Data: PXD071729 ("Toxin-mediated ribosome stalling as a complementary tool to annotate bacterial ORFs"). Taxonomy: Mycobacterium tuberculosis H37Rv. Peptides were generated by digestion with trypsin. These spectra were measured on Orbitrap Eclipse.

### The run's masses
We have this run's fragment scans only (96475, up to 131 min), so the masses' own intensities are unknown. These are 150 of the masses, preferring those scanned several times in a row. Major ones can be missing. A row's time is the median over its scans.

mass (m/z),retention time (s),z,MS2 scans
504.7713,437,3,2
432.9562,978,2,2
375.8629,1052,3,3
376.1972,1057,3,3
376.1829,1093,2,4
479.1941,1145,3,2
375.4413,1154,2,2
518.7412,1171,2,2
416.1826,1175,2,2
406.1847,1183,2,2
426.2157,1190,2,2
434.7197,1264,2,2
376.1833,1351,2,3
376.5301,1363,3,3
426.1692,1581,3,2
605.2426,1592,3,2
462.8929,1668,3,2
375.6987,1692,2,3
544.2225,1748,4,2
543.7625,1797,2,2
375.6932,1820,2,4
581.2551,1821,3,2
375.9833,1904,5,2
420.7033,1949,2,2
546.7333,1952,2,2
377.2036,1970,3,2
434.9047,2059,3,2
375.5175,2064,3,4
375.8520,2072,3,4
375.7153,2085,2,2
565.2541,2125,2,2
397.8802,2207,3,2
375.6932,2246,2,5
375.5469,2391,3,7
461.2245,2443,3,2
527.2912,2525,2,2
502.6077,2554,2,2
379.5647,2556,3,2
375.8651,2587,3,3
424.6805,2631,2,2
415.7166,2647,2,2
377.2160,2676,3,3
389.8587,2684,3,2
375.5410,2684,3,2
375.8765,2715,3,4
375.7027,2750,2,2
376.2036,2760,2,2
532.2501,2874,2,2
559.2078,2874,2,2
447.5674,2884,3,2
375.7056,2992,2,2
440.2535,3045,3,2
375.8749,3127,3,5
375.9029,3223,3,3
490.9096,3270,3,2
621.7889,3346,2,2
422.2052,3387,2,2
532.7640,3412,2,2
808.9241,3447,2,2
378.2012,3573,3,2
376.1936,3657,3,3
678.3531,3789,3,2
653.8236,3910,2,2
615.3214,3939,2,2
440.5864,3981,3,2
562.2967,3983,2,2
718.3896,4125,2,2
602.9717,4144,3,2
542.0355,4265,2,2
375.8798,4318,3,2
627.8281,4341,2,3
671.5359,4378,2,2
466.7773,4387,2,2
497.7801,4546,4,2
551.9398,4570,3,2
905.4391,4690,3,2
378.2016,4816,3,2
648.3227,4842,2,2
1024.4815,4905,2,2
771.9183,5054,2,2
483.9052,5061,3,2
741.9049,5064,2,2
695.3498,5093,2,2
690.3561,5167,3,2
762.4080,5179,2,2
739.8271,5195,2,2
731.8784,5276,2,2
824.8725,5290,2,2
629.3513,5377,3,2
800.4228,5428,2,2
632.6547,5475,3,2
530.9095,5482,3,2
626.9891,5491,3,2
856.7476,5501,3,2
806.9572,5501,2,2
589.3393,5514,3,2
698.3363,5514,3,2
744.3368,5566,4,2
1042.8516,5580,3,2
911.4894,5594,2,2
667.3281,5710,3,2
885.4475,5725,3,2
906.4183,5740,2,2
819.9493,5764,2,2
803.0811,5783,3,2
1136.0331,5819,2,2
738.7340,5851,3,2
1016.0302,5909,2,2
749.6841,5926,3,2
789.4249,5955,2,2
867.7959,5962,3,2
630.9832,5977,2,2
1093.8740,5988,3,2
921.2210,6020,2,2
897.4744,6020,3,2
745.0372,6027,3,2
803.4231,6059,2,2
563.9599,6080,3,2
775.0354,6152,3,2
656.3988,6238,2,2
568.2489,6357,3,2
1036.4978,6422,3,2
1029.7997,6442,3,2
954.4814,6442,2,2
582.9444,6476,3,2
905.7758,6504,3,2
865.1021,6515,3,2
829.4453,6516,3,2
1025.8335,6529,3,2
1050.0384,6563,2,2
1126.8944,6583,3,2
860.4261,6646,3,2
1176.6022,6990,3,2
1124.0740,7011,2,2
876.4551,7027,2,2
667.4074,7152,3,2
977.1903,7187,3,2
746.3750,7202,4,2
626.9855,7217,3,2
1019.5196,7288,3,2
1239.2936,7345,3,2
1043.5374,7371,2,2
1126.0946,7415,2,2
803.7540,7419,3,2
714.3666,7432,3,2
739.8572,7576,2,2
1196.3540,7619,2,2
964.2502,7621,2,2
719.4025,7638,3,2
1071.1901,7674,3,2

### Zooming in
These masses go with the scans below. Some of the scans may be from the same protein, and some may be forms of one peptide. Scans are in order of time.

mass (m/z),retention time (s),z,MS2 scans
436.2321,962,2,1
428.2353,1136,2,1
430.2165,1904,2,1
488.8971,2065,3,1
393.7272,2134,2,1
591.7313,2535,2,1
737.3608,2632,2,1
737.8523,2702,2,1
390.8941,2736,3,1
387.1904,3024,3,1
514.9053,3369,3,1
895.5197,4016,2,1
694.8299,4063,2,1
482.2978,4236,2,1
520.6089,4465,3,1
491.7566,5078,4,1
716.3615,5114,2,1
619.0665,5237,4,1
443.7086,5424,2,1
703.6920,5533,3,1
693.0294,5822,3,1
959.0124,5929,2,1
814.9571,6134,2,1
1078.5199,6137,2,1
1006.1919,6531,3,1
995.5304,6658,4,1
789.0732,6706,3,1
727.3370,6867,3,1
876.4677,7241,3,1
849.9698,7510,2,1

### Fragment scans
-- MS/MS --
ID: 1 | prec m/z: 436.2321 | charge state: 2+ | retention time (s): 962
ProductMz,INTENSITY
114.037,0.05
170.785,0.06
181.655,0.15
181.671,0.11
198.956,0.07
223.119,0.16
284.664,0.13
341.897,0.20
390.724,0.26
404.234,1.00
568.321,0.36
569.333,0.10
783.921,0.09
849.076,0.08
Ranking:
1. M[Oxidation]RPAQPR (confidence 0.60)
Protein: Calcium dodecin (secE2, Q6MX43), if the peptide is right
Matched peaks:
284.664,y5(2+)
404.234,parent-CH4SO(2+)
568.321,y5

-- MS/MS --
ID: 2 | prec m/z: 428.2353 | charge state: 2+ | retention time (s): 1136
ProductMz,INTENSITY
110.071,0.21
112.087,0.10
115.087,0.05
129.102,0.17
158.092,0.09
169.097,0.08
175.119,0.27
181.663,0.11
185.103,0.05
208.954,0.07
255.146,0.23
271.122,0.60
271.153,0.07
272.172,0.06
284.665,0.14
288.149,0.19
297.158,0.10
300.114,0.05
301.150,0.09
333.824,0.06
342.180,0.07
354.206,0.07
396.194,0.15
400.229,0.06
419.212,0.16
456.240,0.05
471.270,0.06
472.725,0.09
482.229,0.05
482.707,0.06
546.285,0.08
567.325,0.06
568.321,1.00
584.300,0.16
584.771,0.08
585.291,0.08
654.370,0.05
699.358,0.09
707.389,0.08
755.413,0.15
Ranking:
1. MRPAQPR (confidence 0.99)
Protein: Calcium dodecin (secE2, Q6MX43)
Matched peaks:
112.087,immonium R-NH3
158.092,y1-NH3
169.097,PA internal
175.119,y1
255.146,y2-NH3
271.122,b2-NH3
272.172,y2
284.665,y5(2+)
288.149,b2
297.158,PAQ internal
354.206,y6-NH3(2+)
400.229,y3
456.240,b4
471.270,y4
568.321,y5
584.300,b5
707.389,y6-NH3

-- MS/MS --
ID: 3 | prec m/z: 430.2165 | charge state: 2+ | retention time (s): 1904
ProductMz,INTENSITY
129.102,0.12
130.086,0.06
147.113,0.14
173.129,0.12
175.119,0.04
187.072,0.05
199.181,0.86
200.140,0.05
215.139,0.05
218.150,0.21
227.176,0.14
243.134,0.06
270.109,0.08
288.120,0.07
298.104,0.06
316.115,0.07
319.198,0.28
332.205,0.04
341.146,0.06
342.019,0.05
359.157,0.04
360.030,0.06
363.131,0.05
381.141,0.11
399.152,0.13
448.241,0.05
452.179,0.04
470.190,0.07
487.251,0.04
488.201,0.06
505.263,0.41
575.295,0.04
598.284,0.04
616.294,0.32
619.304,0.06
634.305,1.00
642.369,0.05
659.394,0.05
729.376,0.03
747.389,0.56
Ranking: none found
Some peaks fit a peptide that may have been co-isolated: LLEGETAK (2+), giving y1 147.113, y2 218.150, b2 227.176, y3 319.198, y4 448.241, y5 505.263, y6 634.305, y7 747.389

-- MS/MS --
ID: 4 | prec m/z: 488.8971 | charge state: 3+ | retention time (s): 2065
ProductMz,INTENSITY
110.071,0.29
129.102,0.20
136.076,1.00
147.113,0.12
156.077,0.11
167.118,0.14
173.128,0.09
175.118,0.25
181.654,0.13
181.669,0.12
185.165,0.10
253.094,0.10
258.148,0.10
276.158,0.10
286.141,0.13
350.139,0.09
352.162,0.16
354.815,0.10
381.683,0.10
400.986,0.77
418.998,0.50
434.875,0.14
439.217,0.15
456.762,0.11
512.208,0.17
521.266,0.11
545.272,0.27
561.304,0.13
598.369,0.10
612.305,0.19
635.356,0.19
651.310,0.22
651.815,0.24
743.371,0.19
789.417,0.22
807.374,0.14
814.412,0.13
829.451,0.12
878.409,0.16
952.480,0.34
Ranking:
1. YPDHYEVEREK (confidence 0.99)
Protein: UPF0336 protein Rv0635 (Rv0635, P9WFK1)
Matched peaks:
110.071,immonium H
129.102,y1-H2O
136.076,immonium Y
147.113,y1
258.148,y2-H2O
276.158,y2
545.272,y8(2+)
561.304,y4
651.310,y10(2+)
651.815,y10(2+) isotope
789.417,y6
952.480,y7

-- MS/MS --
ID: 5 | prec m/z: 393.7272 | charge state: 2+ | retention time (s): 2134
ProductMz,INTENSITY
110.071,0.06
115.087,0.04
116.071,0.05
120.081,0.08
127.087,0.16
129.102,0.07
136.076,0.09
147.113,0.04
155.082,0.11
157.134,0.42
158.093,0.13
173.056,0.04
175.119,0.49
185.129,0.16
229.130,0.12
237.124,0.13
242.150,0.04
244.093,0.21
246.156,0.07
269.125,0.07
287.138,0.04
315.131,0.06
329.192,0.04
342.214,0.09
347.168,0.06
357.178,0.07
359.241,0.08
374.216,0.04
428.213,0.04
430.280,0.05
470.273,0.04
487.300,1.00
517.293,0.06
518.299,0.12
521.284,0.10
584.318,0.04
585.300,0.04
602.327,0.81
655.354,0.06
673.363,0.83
Ranking:
1. IADQLAR (confidence 0.85)
2. IADQIAR (confidence 0.10)
These differ only by I and L, which have the same mass.
Protein: Chorismate synthase (aroC, P9WPY1)
Matched peaks (first sequence):
157.134,a2
158.093,y1-NH3
175.119,y1
185.129,b2
229.130,y2-NH3
242.150,QL internal
244.093,DQ internal
246.156,y2
315.131,ADQ internal
342.214,y3-NH3
357.178,DQL internal
359.241,y3
428.213,b4
470.273,y4-NH3
487.300,y4
584.318,y5-H2O
585.300,y5-NH3
602.327,y5
655.354,y6-H2O
673.363,y6

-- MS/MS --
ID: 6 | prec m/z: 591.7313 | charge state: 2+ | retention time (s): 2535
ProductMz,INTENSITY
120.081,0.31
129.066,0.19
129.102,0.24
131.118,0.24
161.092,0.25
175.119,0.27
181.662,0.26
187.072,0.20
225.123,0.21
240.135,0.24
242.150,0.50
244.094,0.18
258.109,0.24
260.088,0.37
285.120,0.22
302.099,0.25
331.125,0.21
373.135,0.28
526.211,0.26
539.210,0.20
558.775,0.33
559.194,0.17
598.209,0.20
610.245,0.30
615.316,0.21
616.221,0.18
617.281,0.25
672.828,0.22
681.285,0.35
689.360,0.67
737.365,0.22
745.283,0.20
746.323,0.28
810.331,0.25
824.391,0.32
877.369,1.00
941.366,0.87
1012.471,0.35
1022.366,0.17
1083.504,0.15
Ranking:
1. AGEDGEGFSDGAA (confidence 0.99)
Protein: UPF0336 protein Rv0635 (Rv0635, P9WFK1)
Matched peaks:
120.081,immonium F
129.066,b2
161.092,y2
244.094,GEG internal
258.109,b3
260.088,SDG internal
302.099,GED internal
331.125,SDGA internal
373.135,b4
559.194,b6
598.209,b7-H2O
616.221,b7
745.283,b8-H2O
810.331,y9
1022.366,b11
Likely also present: IQMEAAGM[Oxidation]C[Carbamidomethyl]R (2+), giving y1 175.119, b2 242.150, y4 539.210, y5 610.245, y6 681.285, y8 941.366

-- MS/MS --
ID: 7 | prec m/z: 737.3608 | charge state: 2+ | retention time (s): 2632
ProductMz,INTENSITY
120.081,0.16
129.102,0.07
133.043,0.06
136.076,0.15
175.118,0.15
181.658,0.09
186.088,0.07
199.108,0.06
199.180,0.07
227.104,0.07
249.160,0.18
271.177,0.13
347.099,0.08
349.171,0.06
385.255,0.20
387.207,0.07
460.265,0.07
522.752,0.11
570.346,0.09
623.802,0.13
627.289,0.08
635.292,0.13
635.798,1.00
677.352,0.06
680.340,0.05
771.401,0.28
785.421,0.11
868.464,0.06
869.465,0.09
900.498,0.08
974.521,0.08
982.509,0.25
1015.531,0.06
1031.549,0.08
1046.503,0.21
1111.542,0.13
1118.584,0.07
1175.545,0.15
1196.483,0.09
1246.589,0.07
Ranking:
1. AGGLEGGM[Oxidation]TNGQPLR (confidence 0.99)
Protein: Chorismate synthase (aroC, P9WPY1)
Matched peaks:
175.118,y1
186.088,b3
271.177,y2-NH3
385.255,y3
785.421,y7
868.464,y8-CH4SO
982.509,y10-CH4SO
1046.503,y10
1111.542,y11-CH4SO
1175.545,y11

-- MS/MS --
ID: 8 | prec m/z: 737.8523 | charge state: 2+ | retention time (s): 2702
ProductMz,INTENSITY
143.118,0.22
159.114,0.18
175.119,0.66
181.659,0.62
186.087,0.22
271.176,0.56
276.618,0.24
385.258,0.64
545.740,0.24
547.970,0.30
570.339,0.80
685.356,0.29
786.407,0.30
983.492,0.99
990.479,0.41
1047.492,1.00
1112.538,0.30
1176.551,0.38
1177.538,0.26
Compared with scan 7, the neutral mass is about 0.98 Da heavier. The peaks in common include that scan's b3, y1 and y3. Moved by the same mass: that scan's y7 to 786.407, y10 to 1047.492, y11 to 1176.551.
Ranking:
1. AGGLEGGM[Oxidation]TN[Deamidated]GQPLR (confidence 0.99)
Protein: Chorismate synthase (aroC, P9WPY1)
Matched peaks:
175.119,y1
186.087,b3
271.176,y2-NH3
385.258,y3
570.339,y5
685.356,y6
786.407,y7
983.492,y10-CH4SO
990.479,y9
1047.492,y10
1112.538,y11-CH4SO
1176.551,y11

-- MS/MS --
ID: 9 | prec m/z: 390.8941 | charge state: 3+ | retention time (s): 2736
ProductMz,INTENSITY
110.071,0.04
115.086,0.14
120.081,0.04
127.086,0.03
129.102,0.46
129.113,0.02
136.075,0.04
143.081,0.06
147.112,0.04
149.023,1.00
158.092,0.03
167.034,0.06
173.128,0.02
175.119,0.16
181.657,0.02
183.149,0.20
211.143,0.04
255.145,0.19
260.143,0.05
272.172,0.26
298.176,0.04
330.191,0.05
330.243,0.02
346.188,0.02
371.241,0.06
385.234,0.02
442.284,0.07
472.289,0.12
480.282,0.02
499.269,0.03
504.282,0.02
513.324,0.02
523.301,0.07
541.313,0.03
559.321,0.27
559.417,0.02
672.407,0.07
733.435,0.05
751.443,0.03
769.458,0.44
Ranking:
1. AAMKPISTVPR (confidence 0.99)
Protein: Chorismate synthase (aroC, P9WPY1)
Matched peaks:
115.086,a2
129.113,immonium R
143.081,b2
158.092,y1-NH3
175.119,y1
183.149,PI-CO internal
211.143,PI internal
255.145,y2-NH3
260.143,MK internal
272.172,y2
298.176,PIS internal
371.241,y3
385.234,y7(2+)
472.289,y4
499.269,b5
541.313,y5-H2O
559.321,y5
672.407,y6
751.443,y7-H2O
769.458,y7

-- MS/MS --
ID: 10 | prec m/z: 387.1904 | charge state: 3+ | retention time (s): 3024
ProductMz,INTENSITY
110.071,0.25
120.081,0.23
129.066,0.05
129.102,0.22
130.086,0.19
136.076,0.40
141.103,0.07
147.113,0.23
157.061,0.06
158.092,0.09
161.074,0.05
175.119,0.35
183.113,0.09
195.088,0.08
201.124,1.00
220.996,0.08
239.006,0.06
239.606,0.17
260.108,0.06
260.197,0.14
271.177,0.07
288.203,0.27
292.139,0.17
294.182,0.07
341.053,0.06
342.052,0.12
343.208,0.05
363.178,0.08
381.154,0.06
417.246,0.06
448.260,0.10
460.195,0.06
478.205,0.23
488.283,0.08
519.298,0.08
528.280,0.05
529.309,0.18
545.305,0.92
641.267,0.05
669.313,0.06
Ranking:
1. PGHADYAGMLK (confidence 0.99)
Protein: Chorismate synthase (aroC, P9WPY1)
Matched peaks:
110.071,immonium H
129.102,y1-H2O
130.086,y1-NH3
136.076,immonium Y
147.113,y1
239.606,b5(2+)
260.108,AGM internal
260.197,y2
292.139,b3
363.178,b4
381.154,GHAD internal
448.260,y4
460.195,b5-H2O
478.205,b5
519.298,y5
641.267,b6

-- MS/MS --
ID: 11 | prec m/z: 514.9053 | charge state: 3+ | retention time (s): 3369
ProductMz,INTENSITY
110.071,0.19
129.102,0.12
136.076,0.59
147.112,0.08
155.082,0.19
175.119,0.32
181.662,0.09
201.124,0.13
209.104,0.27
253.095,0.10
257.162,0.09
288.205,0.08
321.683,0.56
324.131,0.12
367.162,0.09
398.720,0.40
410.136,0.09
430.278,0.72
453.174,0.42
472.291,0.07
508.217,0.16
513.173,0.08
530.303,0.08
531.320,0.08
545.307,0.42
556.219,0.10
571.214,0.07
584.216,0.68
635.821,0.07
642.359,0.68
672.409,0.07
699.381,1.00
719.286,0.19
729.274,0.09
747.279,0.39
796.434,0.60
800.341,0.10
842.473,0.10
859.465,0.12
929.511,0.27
Ranking:
1. AHDEMYPGPDGVVR (confidence 0.99)
Protein: Chorismate synthase (aroC, P9WPY1)
Matched peaks:
110.071,immonium H
136.076,immonium Y
155.082,PG internal
175.119,y1
209.104,b2
253.095,HD internal
257.162,y2-NH3
321.683,y6(2+)
324.131,b3
367.162,PGPD internal
398.720,y8(2+)
430.278,y4
453.174,b4
545.307,y5
556.219,a5
584.216,b5
642.359,y6
699.381,y7
719.286,a6
729.274,b6-H2O
747.279,b6
796.434,y8

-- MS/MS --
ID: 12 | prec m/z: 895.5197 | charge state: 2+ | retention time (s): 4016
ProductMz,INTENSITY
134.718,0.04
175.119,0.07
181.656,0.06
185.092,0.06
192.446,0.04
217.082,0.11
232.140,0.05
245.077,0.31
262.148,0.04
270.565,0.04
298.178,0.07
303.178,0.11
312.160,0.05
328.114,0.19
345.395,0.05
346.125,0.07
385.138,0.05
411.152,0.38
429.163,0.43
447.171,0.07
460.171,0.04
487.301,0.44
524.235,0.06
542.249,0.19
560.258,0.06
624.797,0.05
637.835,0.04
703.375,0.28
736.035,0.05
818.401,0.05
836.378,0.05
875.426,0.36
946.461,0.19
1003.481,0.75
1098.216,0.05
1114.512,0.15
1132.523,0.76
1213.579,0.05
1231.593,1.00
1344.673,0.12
Ranking: no reliable match
Some peaks fit a peptide that may have been co-isolated: DETTIVEGAGDTDAIAGR (2+), giving y1 175.119, y2 232.140, b2 245.077, y3 303.178, b3 346.125, b4 447.171, y5 487.301, b5 560.258, y7 703.375, y8 818.401, y9 875.426, y10 946.461, y11 1003.481, y12 1132.523, y13 1231.593, y14 1344.673

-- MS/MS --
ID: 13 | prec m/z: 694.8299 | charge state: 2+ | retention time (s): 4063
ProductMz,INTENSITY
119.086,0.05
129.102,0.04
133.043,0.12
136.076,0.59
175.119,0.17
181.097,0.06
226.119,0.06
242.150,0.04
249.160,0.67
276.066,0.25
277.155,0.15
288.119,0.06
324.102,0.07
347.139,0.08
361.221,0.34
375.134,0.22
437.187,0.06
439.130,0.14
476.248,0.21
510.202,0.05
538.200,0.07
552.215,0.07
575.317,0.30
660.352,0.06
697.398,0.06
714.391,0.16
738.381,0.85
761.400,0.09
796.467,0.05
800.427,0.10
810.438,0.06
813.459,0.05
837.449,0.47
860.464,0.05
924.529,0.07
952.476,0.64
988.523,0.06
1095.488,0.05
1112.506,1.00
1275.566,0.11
Ranking:
1. LYC[Carbamidomethyl]DVYVDSVR (confidence 0.99)
Protein: UPF0336 protein Rv0635 (Rv0635, P9WFK1)
Matched peaks:
133.043,immonium C(cam)
136.076,immonium Y
175.119,y1
249.160,a2
276.066,C[Carbamidomethyl]D internal
277.155,b2
324.102,YC[Carbamidomethyl] internal
361.221,y3
375.134,C[Carbamidomethyl]DV internal
437.187,b3
439.130,YC[Carbamidomethyl]D internal
476.248,y4
538.200,YC[Carbamidomethyl]DV internal
552.215,b4
575.317,y5
738.381,y6
837.449,y7
952.476,y8
1095.488,y9-NH3
1112.506,y9
1275.566,y10
Likely also present: ADTIQVTPQM[Oxidation]LR (2+), giving b3 288.119, y5 660.352, y6 761.400, y7 860.464, y8 988.523

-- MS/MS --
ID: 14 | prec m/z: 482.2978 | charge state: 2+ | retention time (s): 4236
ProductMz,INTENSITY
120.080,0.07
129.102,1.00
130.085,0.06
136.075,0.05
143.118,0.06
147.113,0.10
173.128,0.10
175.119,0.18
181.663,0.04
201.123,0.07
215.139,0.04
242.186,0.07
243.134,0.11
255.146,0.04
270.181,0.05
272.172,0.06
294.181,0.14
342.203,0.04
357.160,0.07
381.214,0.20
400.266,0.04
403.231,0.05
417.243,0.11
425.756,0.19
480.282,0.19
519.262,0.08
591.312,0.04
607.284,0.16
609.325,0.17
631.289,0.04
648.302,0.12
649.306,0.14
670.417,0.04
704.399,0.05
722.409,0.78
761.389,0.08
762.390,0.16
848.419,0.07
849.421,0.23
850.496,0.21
Ranking:
1. IKLEVSFK (confidence 0.99)
Protein: Calcium dodecin (secE2, Q6MX43)
Matched peaks:
120.080,immonium F
129.102,y1-H2O
130.085,y1-NH3
147.113,y1
215.139,LE-CO internal
242.186,b2
243.134,LE internal
294.181,y2
342.203,LEV internal
381.214,y3
417.243,y7-NH3(2+)
425.756,y7(2+)
480.282,y4
591.312,y5-H2O
609.325,y5
670.417,b6
704.399,y6-H2O
722.409,y6
850.496,y7

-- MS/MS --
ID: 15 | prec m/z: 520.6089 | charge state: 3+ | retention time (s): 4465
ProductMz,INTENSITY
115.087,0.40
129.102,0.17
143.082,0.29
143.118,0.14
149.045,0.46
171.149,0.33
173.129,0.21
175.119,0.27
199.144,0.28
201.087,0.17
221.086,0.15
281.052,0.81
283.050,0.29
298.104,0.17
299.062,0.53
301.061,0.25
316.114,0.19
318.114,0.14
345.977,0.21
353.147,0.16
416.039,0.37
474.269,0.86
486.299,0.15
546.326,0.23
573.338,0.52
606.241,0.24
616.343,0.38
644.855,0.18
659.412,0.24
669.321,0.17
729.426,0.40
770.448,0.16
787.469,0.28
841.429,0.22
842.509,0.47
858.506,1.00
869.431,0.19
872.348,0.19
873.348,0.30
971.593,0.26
Ranking:
1. AAEADMIAQIEAAKK (confidence 0.99)
Protein: Chorismate synthase (aroC, P9WPY1)
Matched peaks:
115.087,a2
129.102,y1-H2O
143.082,b2
298.104,EAD-H2O internal
316.114,EAD internal
318.114,ADM internal
486.299,y9(2+)
546.326,y5
644.855,y12(2+)
659.412,y6
770.448,y7-NH3
787.469,y7
858.506,y8
971.593,y9

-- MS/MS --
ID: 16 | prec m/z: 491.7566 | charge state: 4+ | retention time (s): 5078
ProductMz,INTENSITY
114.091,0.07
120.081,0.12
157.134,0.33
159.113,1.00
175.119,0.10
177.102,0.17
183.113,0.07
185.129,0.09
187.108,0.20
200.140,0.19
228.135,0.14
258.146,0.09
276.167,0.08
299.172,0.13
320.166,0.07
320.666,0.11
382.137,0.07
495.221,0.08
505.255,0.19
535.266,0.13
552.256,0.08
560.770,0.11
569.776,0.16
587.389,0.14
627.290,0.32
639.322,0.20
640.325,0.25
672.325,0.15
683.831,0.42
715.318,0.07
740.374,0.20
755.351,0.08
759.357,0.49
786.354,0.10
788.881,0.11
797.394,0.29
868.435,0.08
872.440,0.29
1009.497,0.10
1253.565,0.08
Ranking:
1. SVALNLLDEHLSHC[Carbamidomethyl]VTR (confidence 0.99)
Protein: Copper-sensing transcriptional repressor RicR (ricR, O07434)
Matched peaks:
157.134,AL-CO internal
159.113,a2
175.119,y1
185.129,AL internal
187.108,b2
200.140,LN-CO internal
228.135,LN internal
258.146,b3
276.167,y2
299.172,ALN internal
382.137,DEH internal
495.221,LDEH internal
505.255,y8(2+)
535.266,y4
560.770,y9-H2O(2+)
569.776,y9(2+)
627.290,y10(2+)
672.325,y5
683.831,y11(2+)
740.374,y12(2+)
759.357,y6
788.881,y13-NH3(2+)
797.394,y13(2+)
872.440,y7
1009.497,y8
1253.565,y10

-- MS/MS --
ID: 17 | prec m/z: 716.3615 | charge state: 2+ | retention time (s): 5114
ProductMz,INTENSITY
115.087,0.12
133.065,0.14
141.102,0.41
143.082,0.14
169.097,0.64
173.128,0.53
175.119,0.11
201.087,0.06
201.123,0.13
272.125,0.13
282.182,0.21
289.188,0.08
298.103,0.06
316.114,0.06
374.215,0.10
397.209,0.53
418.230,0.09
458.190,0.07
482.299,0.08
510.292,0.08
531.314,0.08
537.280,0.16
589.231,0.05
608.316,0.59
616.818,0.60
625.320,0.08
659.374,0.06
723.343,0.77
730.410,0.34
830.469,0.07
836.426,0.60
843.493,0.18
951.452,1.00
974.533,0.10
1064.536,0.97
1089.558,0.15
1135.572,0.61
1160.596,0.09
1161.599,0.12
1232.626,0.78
Against scan 15, this peptide measures about 128.10 Da lighter. The peaks in common include scan 15's b2. Shifted by that mass: that scan's y5 to 418.230 (y4 here), y6 to 531.314 (y5 here), y7 to 659.374 (y6 here), y8 to 730.410 (y7 here), y9 to 843.493 (y8 here).
Ranking:
1. AAEADMIAQIEAAK (confidence 0.99)
Protein: Chorismate synthase (aroC, P9WPY1)
Matched peaks:
115.087,a2
143.082,b2
201.123,y2-NH3
272.125,b3
289.188,y3
418.230,y4
458.190,b5
531.314,y5
589.231,b6
659.374,y6
730.410,y7
843.493,y8
974.533,y9
1089.558,y10
1160.596,y11
1161.599,y11 isotope

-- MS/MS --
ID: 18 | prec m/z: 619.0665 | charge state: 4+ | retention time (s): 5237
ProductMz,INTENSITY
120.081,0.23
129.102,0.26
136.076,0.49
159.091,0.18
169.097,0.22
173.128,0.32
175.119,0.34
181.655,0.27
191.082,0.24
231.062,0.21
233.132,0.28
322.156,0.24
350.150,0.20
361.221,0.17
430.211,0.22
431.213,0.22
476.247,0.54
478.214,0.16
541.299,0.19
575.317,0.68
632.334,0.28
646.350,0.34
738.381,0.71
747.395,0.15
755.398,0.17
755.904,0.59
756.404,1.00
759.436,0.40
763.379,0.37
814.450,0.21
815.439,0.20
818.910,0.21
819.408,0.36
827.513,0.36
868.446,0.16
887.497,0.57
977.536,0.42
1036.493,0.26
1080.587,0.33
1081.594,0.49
Compared with scan 13, this peptide measures about 1084.59 Da heavier. Recurring here: scan 13's y1, y3, y4, y5 and y6.
Ranking:
1. FEKPIVAGDKLYC[Carbamidomethyl]DVYVDSVR (confidence 0.90)
Protein: UPF0336 protein Rv0635 (Rv0635, P9WFK1)
Matched peaks:
120.081,immonium F
136.076,immonium Y
175.119,y1
361.221,y3
476.247,y4
575.317,y5
738.381,y6
818.910,b14(2+)
819.408,b14(2+) isotope
868.446,b15(2+)

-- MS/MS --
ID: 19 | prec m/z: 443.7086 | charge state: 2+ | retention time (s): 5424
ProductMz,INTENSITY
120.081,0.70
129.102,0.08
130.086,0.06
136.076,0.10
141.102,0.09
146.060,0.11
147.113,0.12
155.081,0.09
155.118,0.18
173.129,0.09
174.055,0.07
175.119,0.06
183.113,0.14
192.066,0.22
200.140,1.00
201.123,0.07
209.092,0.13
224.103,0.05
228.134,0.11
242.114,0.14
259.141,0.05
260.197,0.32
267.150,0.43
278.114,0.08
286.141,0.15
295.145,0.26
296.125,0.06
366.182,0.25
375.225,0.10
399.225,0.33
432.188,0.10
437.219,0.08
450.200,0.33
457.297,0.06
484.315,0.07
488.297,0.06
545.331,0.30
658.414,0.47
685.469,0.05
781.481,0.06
Ranking: unassigned

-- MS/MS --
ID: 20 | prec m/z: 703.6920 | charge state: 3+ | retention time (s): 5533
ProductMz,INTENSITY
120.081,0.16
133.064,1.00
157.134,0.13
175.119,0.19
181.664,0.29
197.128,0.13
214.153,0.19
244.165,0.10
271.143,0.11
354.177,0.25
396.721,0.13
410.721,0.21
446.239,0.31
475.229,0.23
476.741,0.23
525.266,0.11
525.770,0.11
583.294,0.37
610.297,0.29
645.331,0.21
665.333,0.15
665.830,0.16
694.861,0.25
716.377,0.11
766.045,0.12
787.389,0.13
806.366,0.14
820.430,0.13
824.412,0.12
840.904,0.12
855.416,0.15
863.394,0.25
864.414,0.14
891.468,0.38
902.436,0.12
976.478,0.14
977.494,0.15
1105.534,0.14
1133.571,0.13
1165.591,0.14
Ranking:
1. HGSTLGGPIAIEIGNTEW[Dioxidation]PK (confidence 0.85)
Protein: Chorismate synthase (aroC, P9WPY1)
Matched peaks:
244.165,y2
354.177,b8(2+)
410.721,b9(2+)
446.239,b10(2+)
610.297,b7
645.331,y11(2+)
806.366,y6
820.430,b9
824.412,b17(2+)
863.394,y7
891.468,b10
976.478,y8
977.494,y19-H2O(2+)
1105.534,y9

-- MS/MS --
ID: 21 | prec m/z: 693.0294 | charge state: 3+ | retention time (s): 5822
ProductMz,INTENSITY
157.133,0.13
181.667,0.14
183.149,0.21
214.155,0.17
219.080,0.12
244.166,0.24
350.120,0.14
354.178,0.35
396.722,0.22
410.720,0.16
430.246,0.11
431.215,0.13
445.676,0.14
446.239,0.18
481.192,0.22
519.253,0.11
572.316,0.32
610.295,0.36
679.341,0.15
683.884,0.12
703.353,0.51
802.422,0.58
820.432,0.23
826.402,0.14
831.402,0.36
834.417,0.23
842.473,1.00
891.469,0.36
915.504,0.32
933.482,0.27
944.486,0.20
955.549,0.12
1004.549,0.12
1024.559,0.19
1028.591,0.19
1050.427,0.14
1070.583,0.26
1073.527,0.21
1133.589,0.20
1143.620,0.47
Relative to scan 20, this peptide measures about 31.99 Da lighter. Shared peaks include scan 20's b7, b8(2+), b9, b9(2+), b10, b10(2+) and y2. Moved by the same mass: that scan's y7 to 831.402, y8 to 944.486, y9 to 1073.527.
Ranking:
1. HGSTLGGPIAIEIGNTEWPK (confidence 0.90)
Protein: Chorismate synthase (aroC, P9WPY1)
Matched peaks:
244.166,y2
354.178,b8(2+)
410.720,b9(2+)
430.246,y3
446.239,b10(2+)
610.295,b7
802.422,b9-H2O
820.432,b9
831.402,y7
891.469,b10
933.482,y18-NH3(2+)
944.486,y8
1004.549,b11
1073.527,y9
1133.589,b12
Likely also present: M[Oxidation]AMNDVETAALIVGGHTFGK (3+), giving b2 219.080, b3 350.120, y7 703.353, y9 915.504, y10 1028.591, b10 1050.427

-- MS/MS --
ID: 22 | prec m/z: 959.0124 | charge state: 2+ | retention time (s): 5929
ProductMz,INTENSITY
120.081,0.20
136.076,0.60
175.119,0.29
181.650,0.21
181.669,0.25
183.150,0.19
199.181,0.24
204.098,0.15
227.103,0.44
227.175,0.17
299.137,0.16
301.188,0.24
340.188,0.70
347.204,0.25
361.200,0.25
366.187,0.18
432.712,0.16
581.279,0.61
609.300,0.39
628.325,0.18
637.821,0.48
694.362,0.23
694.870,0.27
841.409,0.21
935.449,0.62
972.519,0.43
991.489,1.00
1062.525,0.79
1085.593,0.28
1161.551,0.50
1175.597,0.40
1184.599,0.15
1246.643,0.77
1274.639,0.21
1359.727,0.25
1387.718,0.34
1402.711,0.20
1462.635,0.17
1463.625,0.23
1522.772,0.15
Ranking:
1. LLADTGVAIAPGIDFDTAR at M+1 (confidence 0.99)
Protein: Valine--pyruvate aminotransferase (aspB, P96847)
Matched peaks:
120.081,immonium F
175.119,y1
199.181,a2
227.175,b2
347.204,y3
609.300,y5
991.489,y9
1062.525,y10
1175.597,y11
1246.643,y12

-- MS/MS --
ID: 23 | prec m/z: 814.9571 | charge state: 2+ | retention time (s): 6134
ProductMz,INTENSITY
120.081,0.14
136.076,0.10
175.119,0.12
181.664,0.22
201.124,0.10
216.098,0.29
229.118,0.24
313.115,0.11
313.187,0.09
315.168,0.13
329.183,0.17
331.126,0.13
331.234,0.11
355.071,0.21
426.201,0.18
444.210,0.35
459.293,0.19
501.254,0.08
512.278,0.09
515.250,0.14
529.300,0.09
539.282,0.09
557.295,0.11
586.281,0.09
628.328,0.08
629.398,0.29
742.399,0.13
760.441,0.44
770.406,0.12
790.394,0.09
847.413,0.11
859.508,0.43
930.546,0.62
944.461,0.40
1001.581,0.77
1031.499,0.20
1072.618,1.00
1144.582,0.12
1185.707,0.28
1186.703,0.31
Ranking:
1. LDSQLAAAVMGIQAIK (confidence 0.99)
Protein: Chorismate synthase (aroC, P9WPY1)
Matched peaks:
201.124,a2
216.098,SQ internal
229.118,b2
313.115,DSQ-H2O internal
313.187,QLA internal
329.183,SQL internal
331.126,DSQ internal
331.234,y3
426.201,b4-H2O
444.210,b4
459.293,y4
529.300,a5
539.282,b5-H2O
557.295,b5
628.328,b6
629.398,y6
760.441,y7
770.406,b8
859.508,y8
930.546,y9
1001.581,y10
1072.618,y11
1185.707,y12
1186.703,y12 isotope

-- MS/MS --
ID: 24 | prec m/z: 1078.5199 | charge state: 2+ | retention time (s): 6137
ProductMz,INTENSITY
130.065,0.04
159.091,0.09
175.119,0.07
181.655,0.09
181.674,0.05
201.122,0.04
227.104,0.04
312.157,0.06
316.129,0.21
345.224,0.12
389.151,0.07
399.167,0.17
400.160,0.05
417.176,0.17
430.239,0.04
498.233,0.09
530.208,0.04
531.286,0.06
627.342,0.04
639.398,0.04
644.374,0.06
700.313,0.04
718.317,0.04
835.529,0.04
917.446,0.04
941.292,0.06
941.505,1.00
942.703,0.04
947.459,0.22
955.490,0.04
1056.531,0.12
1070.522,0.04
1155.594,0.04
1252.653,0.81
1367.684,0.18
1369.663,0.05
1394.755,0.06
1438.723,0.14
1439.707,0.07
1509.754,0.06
Ranking:
1. WETVMAADPVDPAELADVAR (confidence 0.99)
Protein: Chorismate synthase (aroC, P9WPY1)
Matched peaks:
159.091,immonium W
175.119,y1
201.122,TV internal
312.157,DPV internal
316.129,b2
345.224,y3
389.151,MAAD internal
399.167,b3-H2O
417.176,b3
498.233,b4-H2O
531.286,y5
627.342,y6-NH3
644.374,y6
700.313,b6-H2O
718.317,b6
941.505,y9
1056.531,y10
1155.594,y11
1252.653,y12
1367.684,y13
1438.723,y14
1509.754,y15

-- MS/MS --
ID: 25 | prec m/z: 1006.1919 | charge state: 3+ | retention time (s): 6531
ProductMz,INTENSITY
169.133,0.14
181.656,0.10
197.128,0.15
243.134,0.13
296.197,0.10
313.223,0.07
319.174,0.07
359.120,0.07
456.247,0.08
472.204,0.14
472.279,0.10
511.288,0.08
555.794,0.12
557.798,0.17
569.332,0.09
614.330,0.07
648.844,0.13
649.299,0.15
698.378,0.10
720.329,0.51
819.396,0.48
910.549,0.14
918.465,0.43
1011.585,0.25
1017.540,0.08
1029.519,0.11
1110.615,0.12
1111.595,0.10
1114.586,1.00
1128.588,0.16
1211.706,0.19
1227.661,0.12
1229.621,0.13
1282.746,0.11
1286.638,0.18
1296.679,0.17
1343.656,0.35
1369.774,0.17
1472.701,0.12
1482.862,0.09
Ranking: unassigned
Some peaks fit a peptide that may have been co-isolated: TAVASVLSATVTPAVVANALR (2+), giving y9 910.549, y12 1211.706, y13 1282.746, y14 1369.774, y15 1482.862

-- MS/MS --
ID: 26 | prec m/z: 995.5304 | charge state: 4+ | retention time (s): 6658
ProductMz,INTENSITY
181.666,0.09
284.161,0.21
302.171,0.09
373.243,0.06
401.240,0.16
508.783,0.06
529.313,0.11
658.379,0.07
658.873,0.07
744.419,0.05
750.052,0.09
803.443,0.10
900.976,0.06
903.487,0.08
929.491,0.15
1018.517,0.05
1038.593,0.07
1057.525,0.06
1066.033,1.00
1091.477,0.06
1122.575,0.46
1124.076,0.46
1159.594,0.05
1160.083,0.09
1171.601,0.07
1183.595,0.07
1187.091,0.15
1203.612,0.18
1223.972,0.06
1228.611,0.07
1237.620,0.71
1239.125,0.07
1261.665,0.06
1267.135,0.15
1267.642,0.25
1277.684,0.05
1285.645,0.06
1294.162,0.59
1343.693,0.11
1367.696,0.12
Ranking:
1. QALGVEVLSHVISIGASAPYEGPPPRAEDLPAIDASPVR (confidence 0.60)
Protein: Chorismate synthase (aroC, P9WPY1), if the peptide is right
Matched peaks:
284.161,SPV internal
508.783,b10-H2O(2+)
529.313,y5
658.379,b13-H2O(2+)
658.873,b13-NH3(2+)
900.976,y17(2+)
929.491,y18(2+)
1038.593,y10
1124.076,y21(2+)
1159.594,y22(2+)
1203.612,b36(3+)
1267.135,y25(2+)
1267.642,y25(2+) isotope

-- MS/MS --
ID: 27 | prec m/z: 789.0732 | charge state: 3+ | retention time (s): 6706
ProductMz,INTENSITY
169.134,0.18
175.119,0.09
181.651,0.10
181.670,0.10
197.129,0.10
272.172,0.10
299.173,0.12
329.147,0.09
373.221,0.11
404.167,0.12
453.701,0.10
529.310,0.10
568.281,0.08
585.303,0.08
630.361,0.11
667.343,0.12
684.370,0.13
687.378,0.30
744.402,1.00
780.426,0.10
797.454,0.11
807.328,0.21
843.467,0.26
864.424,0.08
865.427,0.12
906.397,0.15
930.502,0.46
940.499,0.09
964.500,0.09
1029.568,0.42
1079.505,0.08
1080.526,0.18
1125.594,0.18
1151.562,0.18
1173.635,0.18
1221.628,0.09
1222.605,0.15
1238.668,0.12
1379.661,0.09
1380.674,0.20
Ranking: no peptide assigned
Some peaks fit a peptide that may have been co-isolated: NALNTAVIGGVDLVVSVGGTGVTPR (3+), giving y1 175.119, y2 272.172, b3 299.173, y3 373.221, y5 529.310, b6 585.303, y6 630.361, b7 684.370, y7 687.378, y8 744.402, b8 797.454, y9 843.467, y10 930.502, y11 1029.568, b12 1125.594, b13 1238.668

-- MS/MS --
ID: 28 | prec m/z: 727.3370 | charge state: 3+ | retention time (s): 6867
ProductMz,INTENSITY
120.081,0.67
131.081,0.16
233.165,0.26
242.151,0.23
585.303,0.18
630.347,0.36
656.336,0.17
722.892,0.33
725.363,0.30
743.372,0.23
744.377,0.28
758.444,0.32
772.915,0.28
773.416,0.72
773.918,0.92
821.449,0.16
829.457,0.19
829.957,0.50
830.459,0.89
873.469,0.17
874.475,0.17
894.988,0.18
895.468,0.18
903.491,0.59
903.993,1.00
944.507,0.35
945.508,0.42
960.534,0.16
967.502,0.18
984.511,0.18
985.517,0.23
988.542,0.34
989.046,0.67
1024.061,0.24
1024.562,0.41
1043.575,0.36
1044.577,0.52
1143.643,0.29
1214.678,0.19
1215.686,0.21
Ranking: no confident match
Some peaks fit a peptide that may have been co-isolated: SALQNAASIAGLFLTTEAVVADKPEKEK (4+), giving b6 585.303, y5 630.347, b7 656.336, b8 743.372, y6 758.444, y7 873.469, y8 944.507, b11 984.511, y9 1043.575

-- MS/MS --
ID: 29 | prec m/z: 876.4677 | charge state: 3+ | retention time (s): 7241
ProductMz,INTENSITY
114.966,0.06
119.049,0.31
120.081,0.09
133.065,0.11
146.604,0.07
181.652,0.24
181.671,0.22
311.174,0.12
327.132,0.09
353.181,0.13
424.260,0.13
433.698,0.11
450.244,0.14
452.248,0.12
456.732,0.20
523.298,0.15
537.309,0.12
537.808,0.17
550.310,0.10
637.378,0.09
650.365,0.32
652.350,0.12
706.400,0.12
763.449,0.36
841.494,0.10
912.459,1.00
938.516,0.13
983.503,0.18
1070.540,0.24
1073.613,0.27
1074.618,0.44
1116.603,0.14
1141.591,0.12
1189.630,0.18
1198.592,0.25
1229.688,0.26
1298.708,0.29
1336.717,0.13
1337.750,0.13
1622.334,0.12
Ranking:
1. [Gln->pyro-Glu]-QALGVEVLSHVISIGASAPYEGPPPR (confidence 0.90)
Protein: Chorismate synthase (aroC, P9WPY1)
Matched peaks:
353.181,b4
452.248,b5
456.732,y8(2+)
523.298,y5
652.350,y6
706.400,b14-H2O(2+)
912.459,y8
983.503,y9
1070.540,y10
1116.603,b11
1198.592,y12
1229.688,b12
1298.708,b13-H2O

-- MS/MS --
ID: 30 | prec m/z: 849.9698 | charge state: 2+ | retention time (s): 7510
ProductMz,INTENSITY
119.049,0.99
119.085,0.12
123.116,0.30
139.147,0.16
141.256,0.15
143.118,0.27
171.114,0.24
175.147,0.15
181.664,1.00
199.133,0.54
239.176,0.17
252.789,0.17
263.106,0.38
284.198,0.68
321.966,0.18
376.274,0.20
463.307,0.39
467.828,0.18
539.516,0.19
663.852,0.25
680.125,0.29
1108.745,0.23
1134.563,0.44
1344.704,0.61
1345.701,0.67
Ranking:
1. GLLAPLTFIC[Carbamidomethyl]VFGYK (confidence 0.90)
Protein: UPF0336 protein Rv0635 (Rv0635, P9WFK1)
Matched peaks:
143.118,a2
171.114,b2
284.198,b3
663.852,y11-H2O(2+)
1134.563,y9
1344.704,y11
1345.701,y11 isotope

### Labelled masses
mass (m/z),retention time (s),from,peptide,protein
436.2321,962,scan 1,M[Oxidation]RPAQPR (uncertain),"secE2, if the peptide is right"
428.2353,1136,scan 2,MRPAQPR,secE2
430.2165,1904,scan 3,no label,-
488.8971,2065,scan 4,YPDHYEVEREK,Rv0635
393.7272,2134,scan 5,IADQLAR,aroC
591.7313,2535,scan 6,AGEDGEGFSDGAA,Rv0635
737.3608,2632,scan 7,AGGLEGGM[Oxidation]TNGQPLR,aroC
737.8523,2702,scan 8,AGGLEGGM[Oxidation]TN[Deamidated]GQPLR,aroC
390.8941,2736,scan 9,AAMKPISTVPR,aroC
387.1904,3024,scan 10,PGHADYAGMLK,aroC
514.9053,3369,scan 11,AHDEMYPGPDGVVR,aroC
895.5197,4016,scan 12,no label,-
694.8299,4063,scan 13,LYC[Carbamidomethyl]DVYVDSVR,Rv0635
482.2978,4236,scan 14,IKLEVSFK,secE2
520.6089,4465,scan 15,AAEADMIAQIEAAKK,aroC
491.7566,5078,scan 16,SVALNLLDEHLSHC[Carbamidomethyl]VTR,ricR
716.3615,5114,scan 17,AAEADMIAQIEAAK,aroC
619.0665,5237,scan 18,FEKPIVAGDKLYC[Carbamidomethyl]DVYVDSVR,Rv0635
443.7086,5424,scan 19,no label,-
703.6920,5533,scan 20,HGSTLGGPIAIEIGNTEW[Dioxidation]PK,aroC
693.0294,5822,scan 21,HGSTLGGPIAIEIGNTEWPK,aroC
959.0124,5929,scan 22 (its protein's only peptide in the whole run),LLADTGVAIAPGIDFDTAR at M+1,aspB (rests on one peptide)
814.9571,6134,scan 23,LDSQLAAAVMGIQAIK,aroC
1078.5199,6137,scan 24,WETVMAADPVDPAELADVAR,aroC
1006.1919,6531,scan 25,no label,-
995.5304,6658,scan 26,QALGVEVLSHVISIGASAPYEGPPPRAEDLPAIDASPVR (uncertain),"aroC, if the peptide is right"
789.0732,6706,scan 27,no label,-
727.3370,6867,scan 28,no label,-
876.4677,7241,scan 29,[Gln->pyro-Glu]-QALGVEVLSHVISIGASAPYEGPPPR,aroC
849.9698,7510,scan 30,GLLAPLTFIC[Carbamidomethyl]VFGYK,Rv0635

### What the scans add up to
- Scans 2 and 14: 2 peptides of Calcium dodecin (secE2, Q6MX43). These scans cover residues 57-71 of its 71 residues. Scan 1 may belong here too.
- Scans 4, 6, 13, 18 and 30: 5 peptides of UPF0336 protein Rv0635 (Rv0635, P9WFK1). These scans cover residues 14-24, 52-66, 93-113 and 146-158 of its 158 residues.
- Scans 5, 7, 8, 9, 10, 11, 15, 17, 20, 21, 23, 24 and 29: 11 peptides of Chorismate synthase (aroC, P9WPY1). These scans cover residues 33-39, 65-104, 113-123, 157-182, 200-214, 244-259, 277-290, 295-309 and 312-322 of its 401 residues. Scan 26 may belong here too.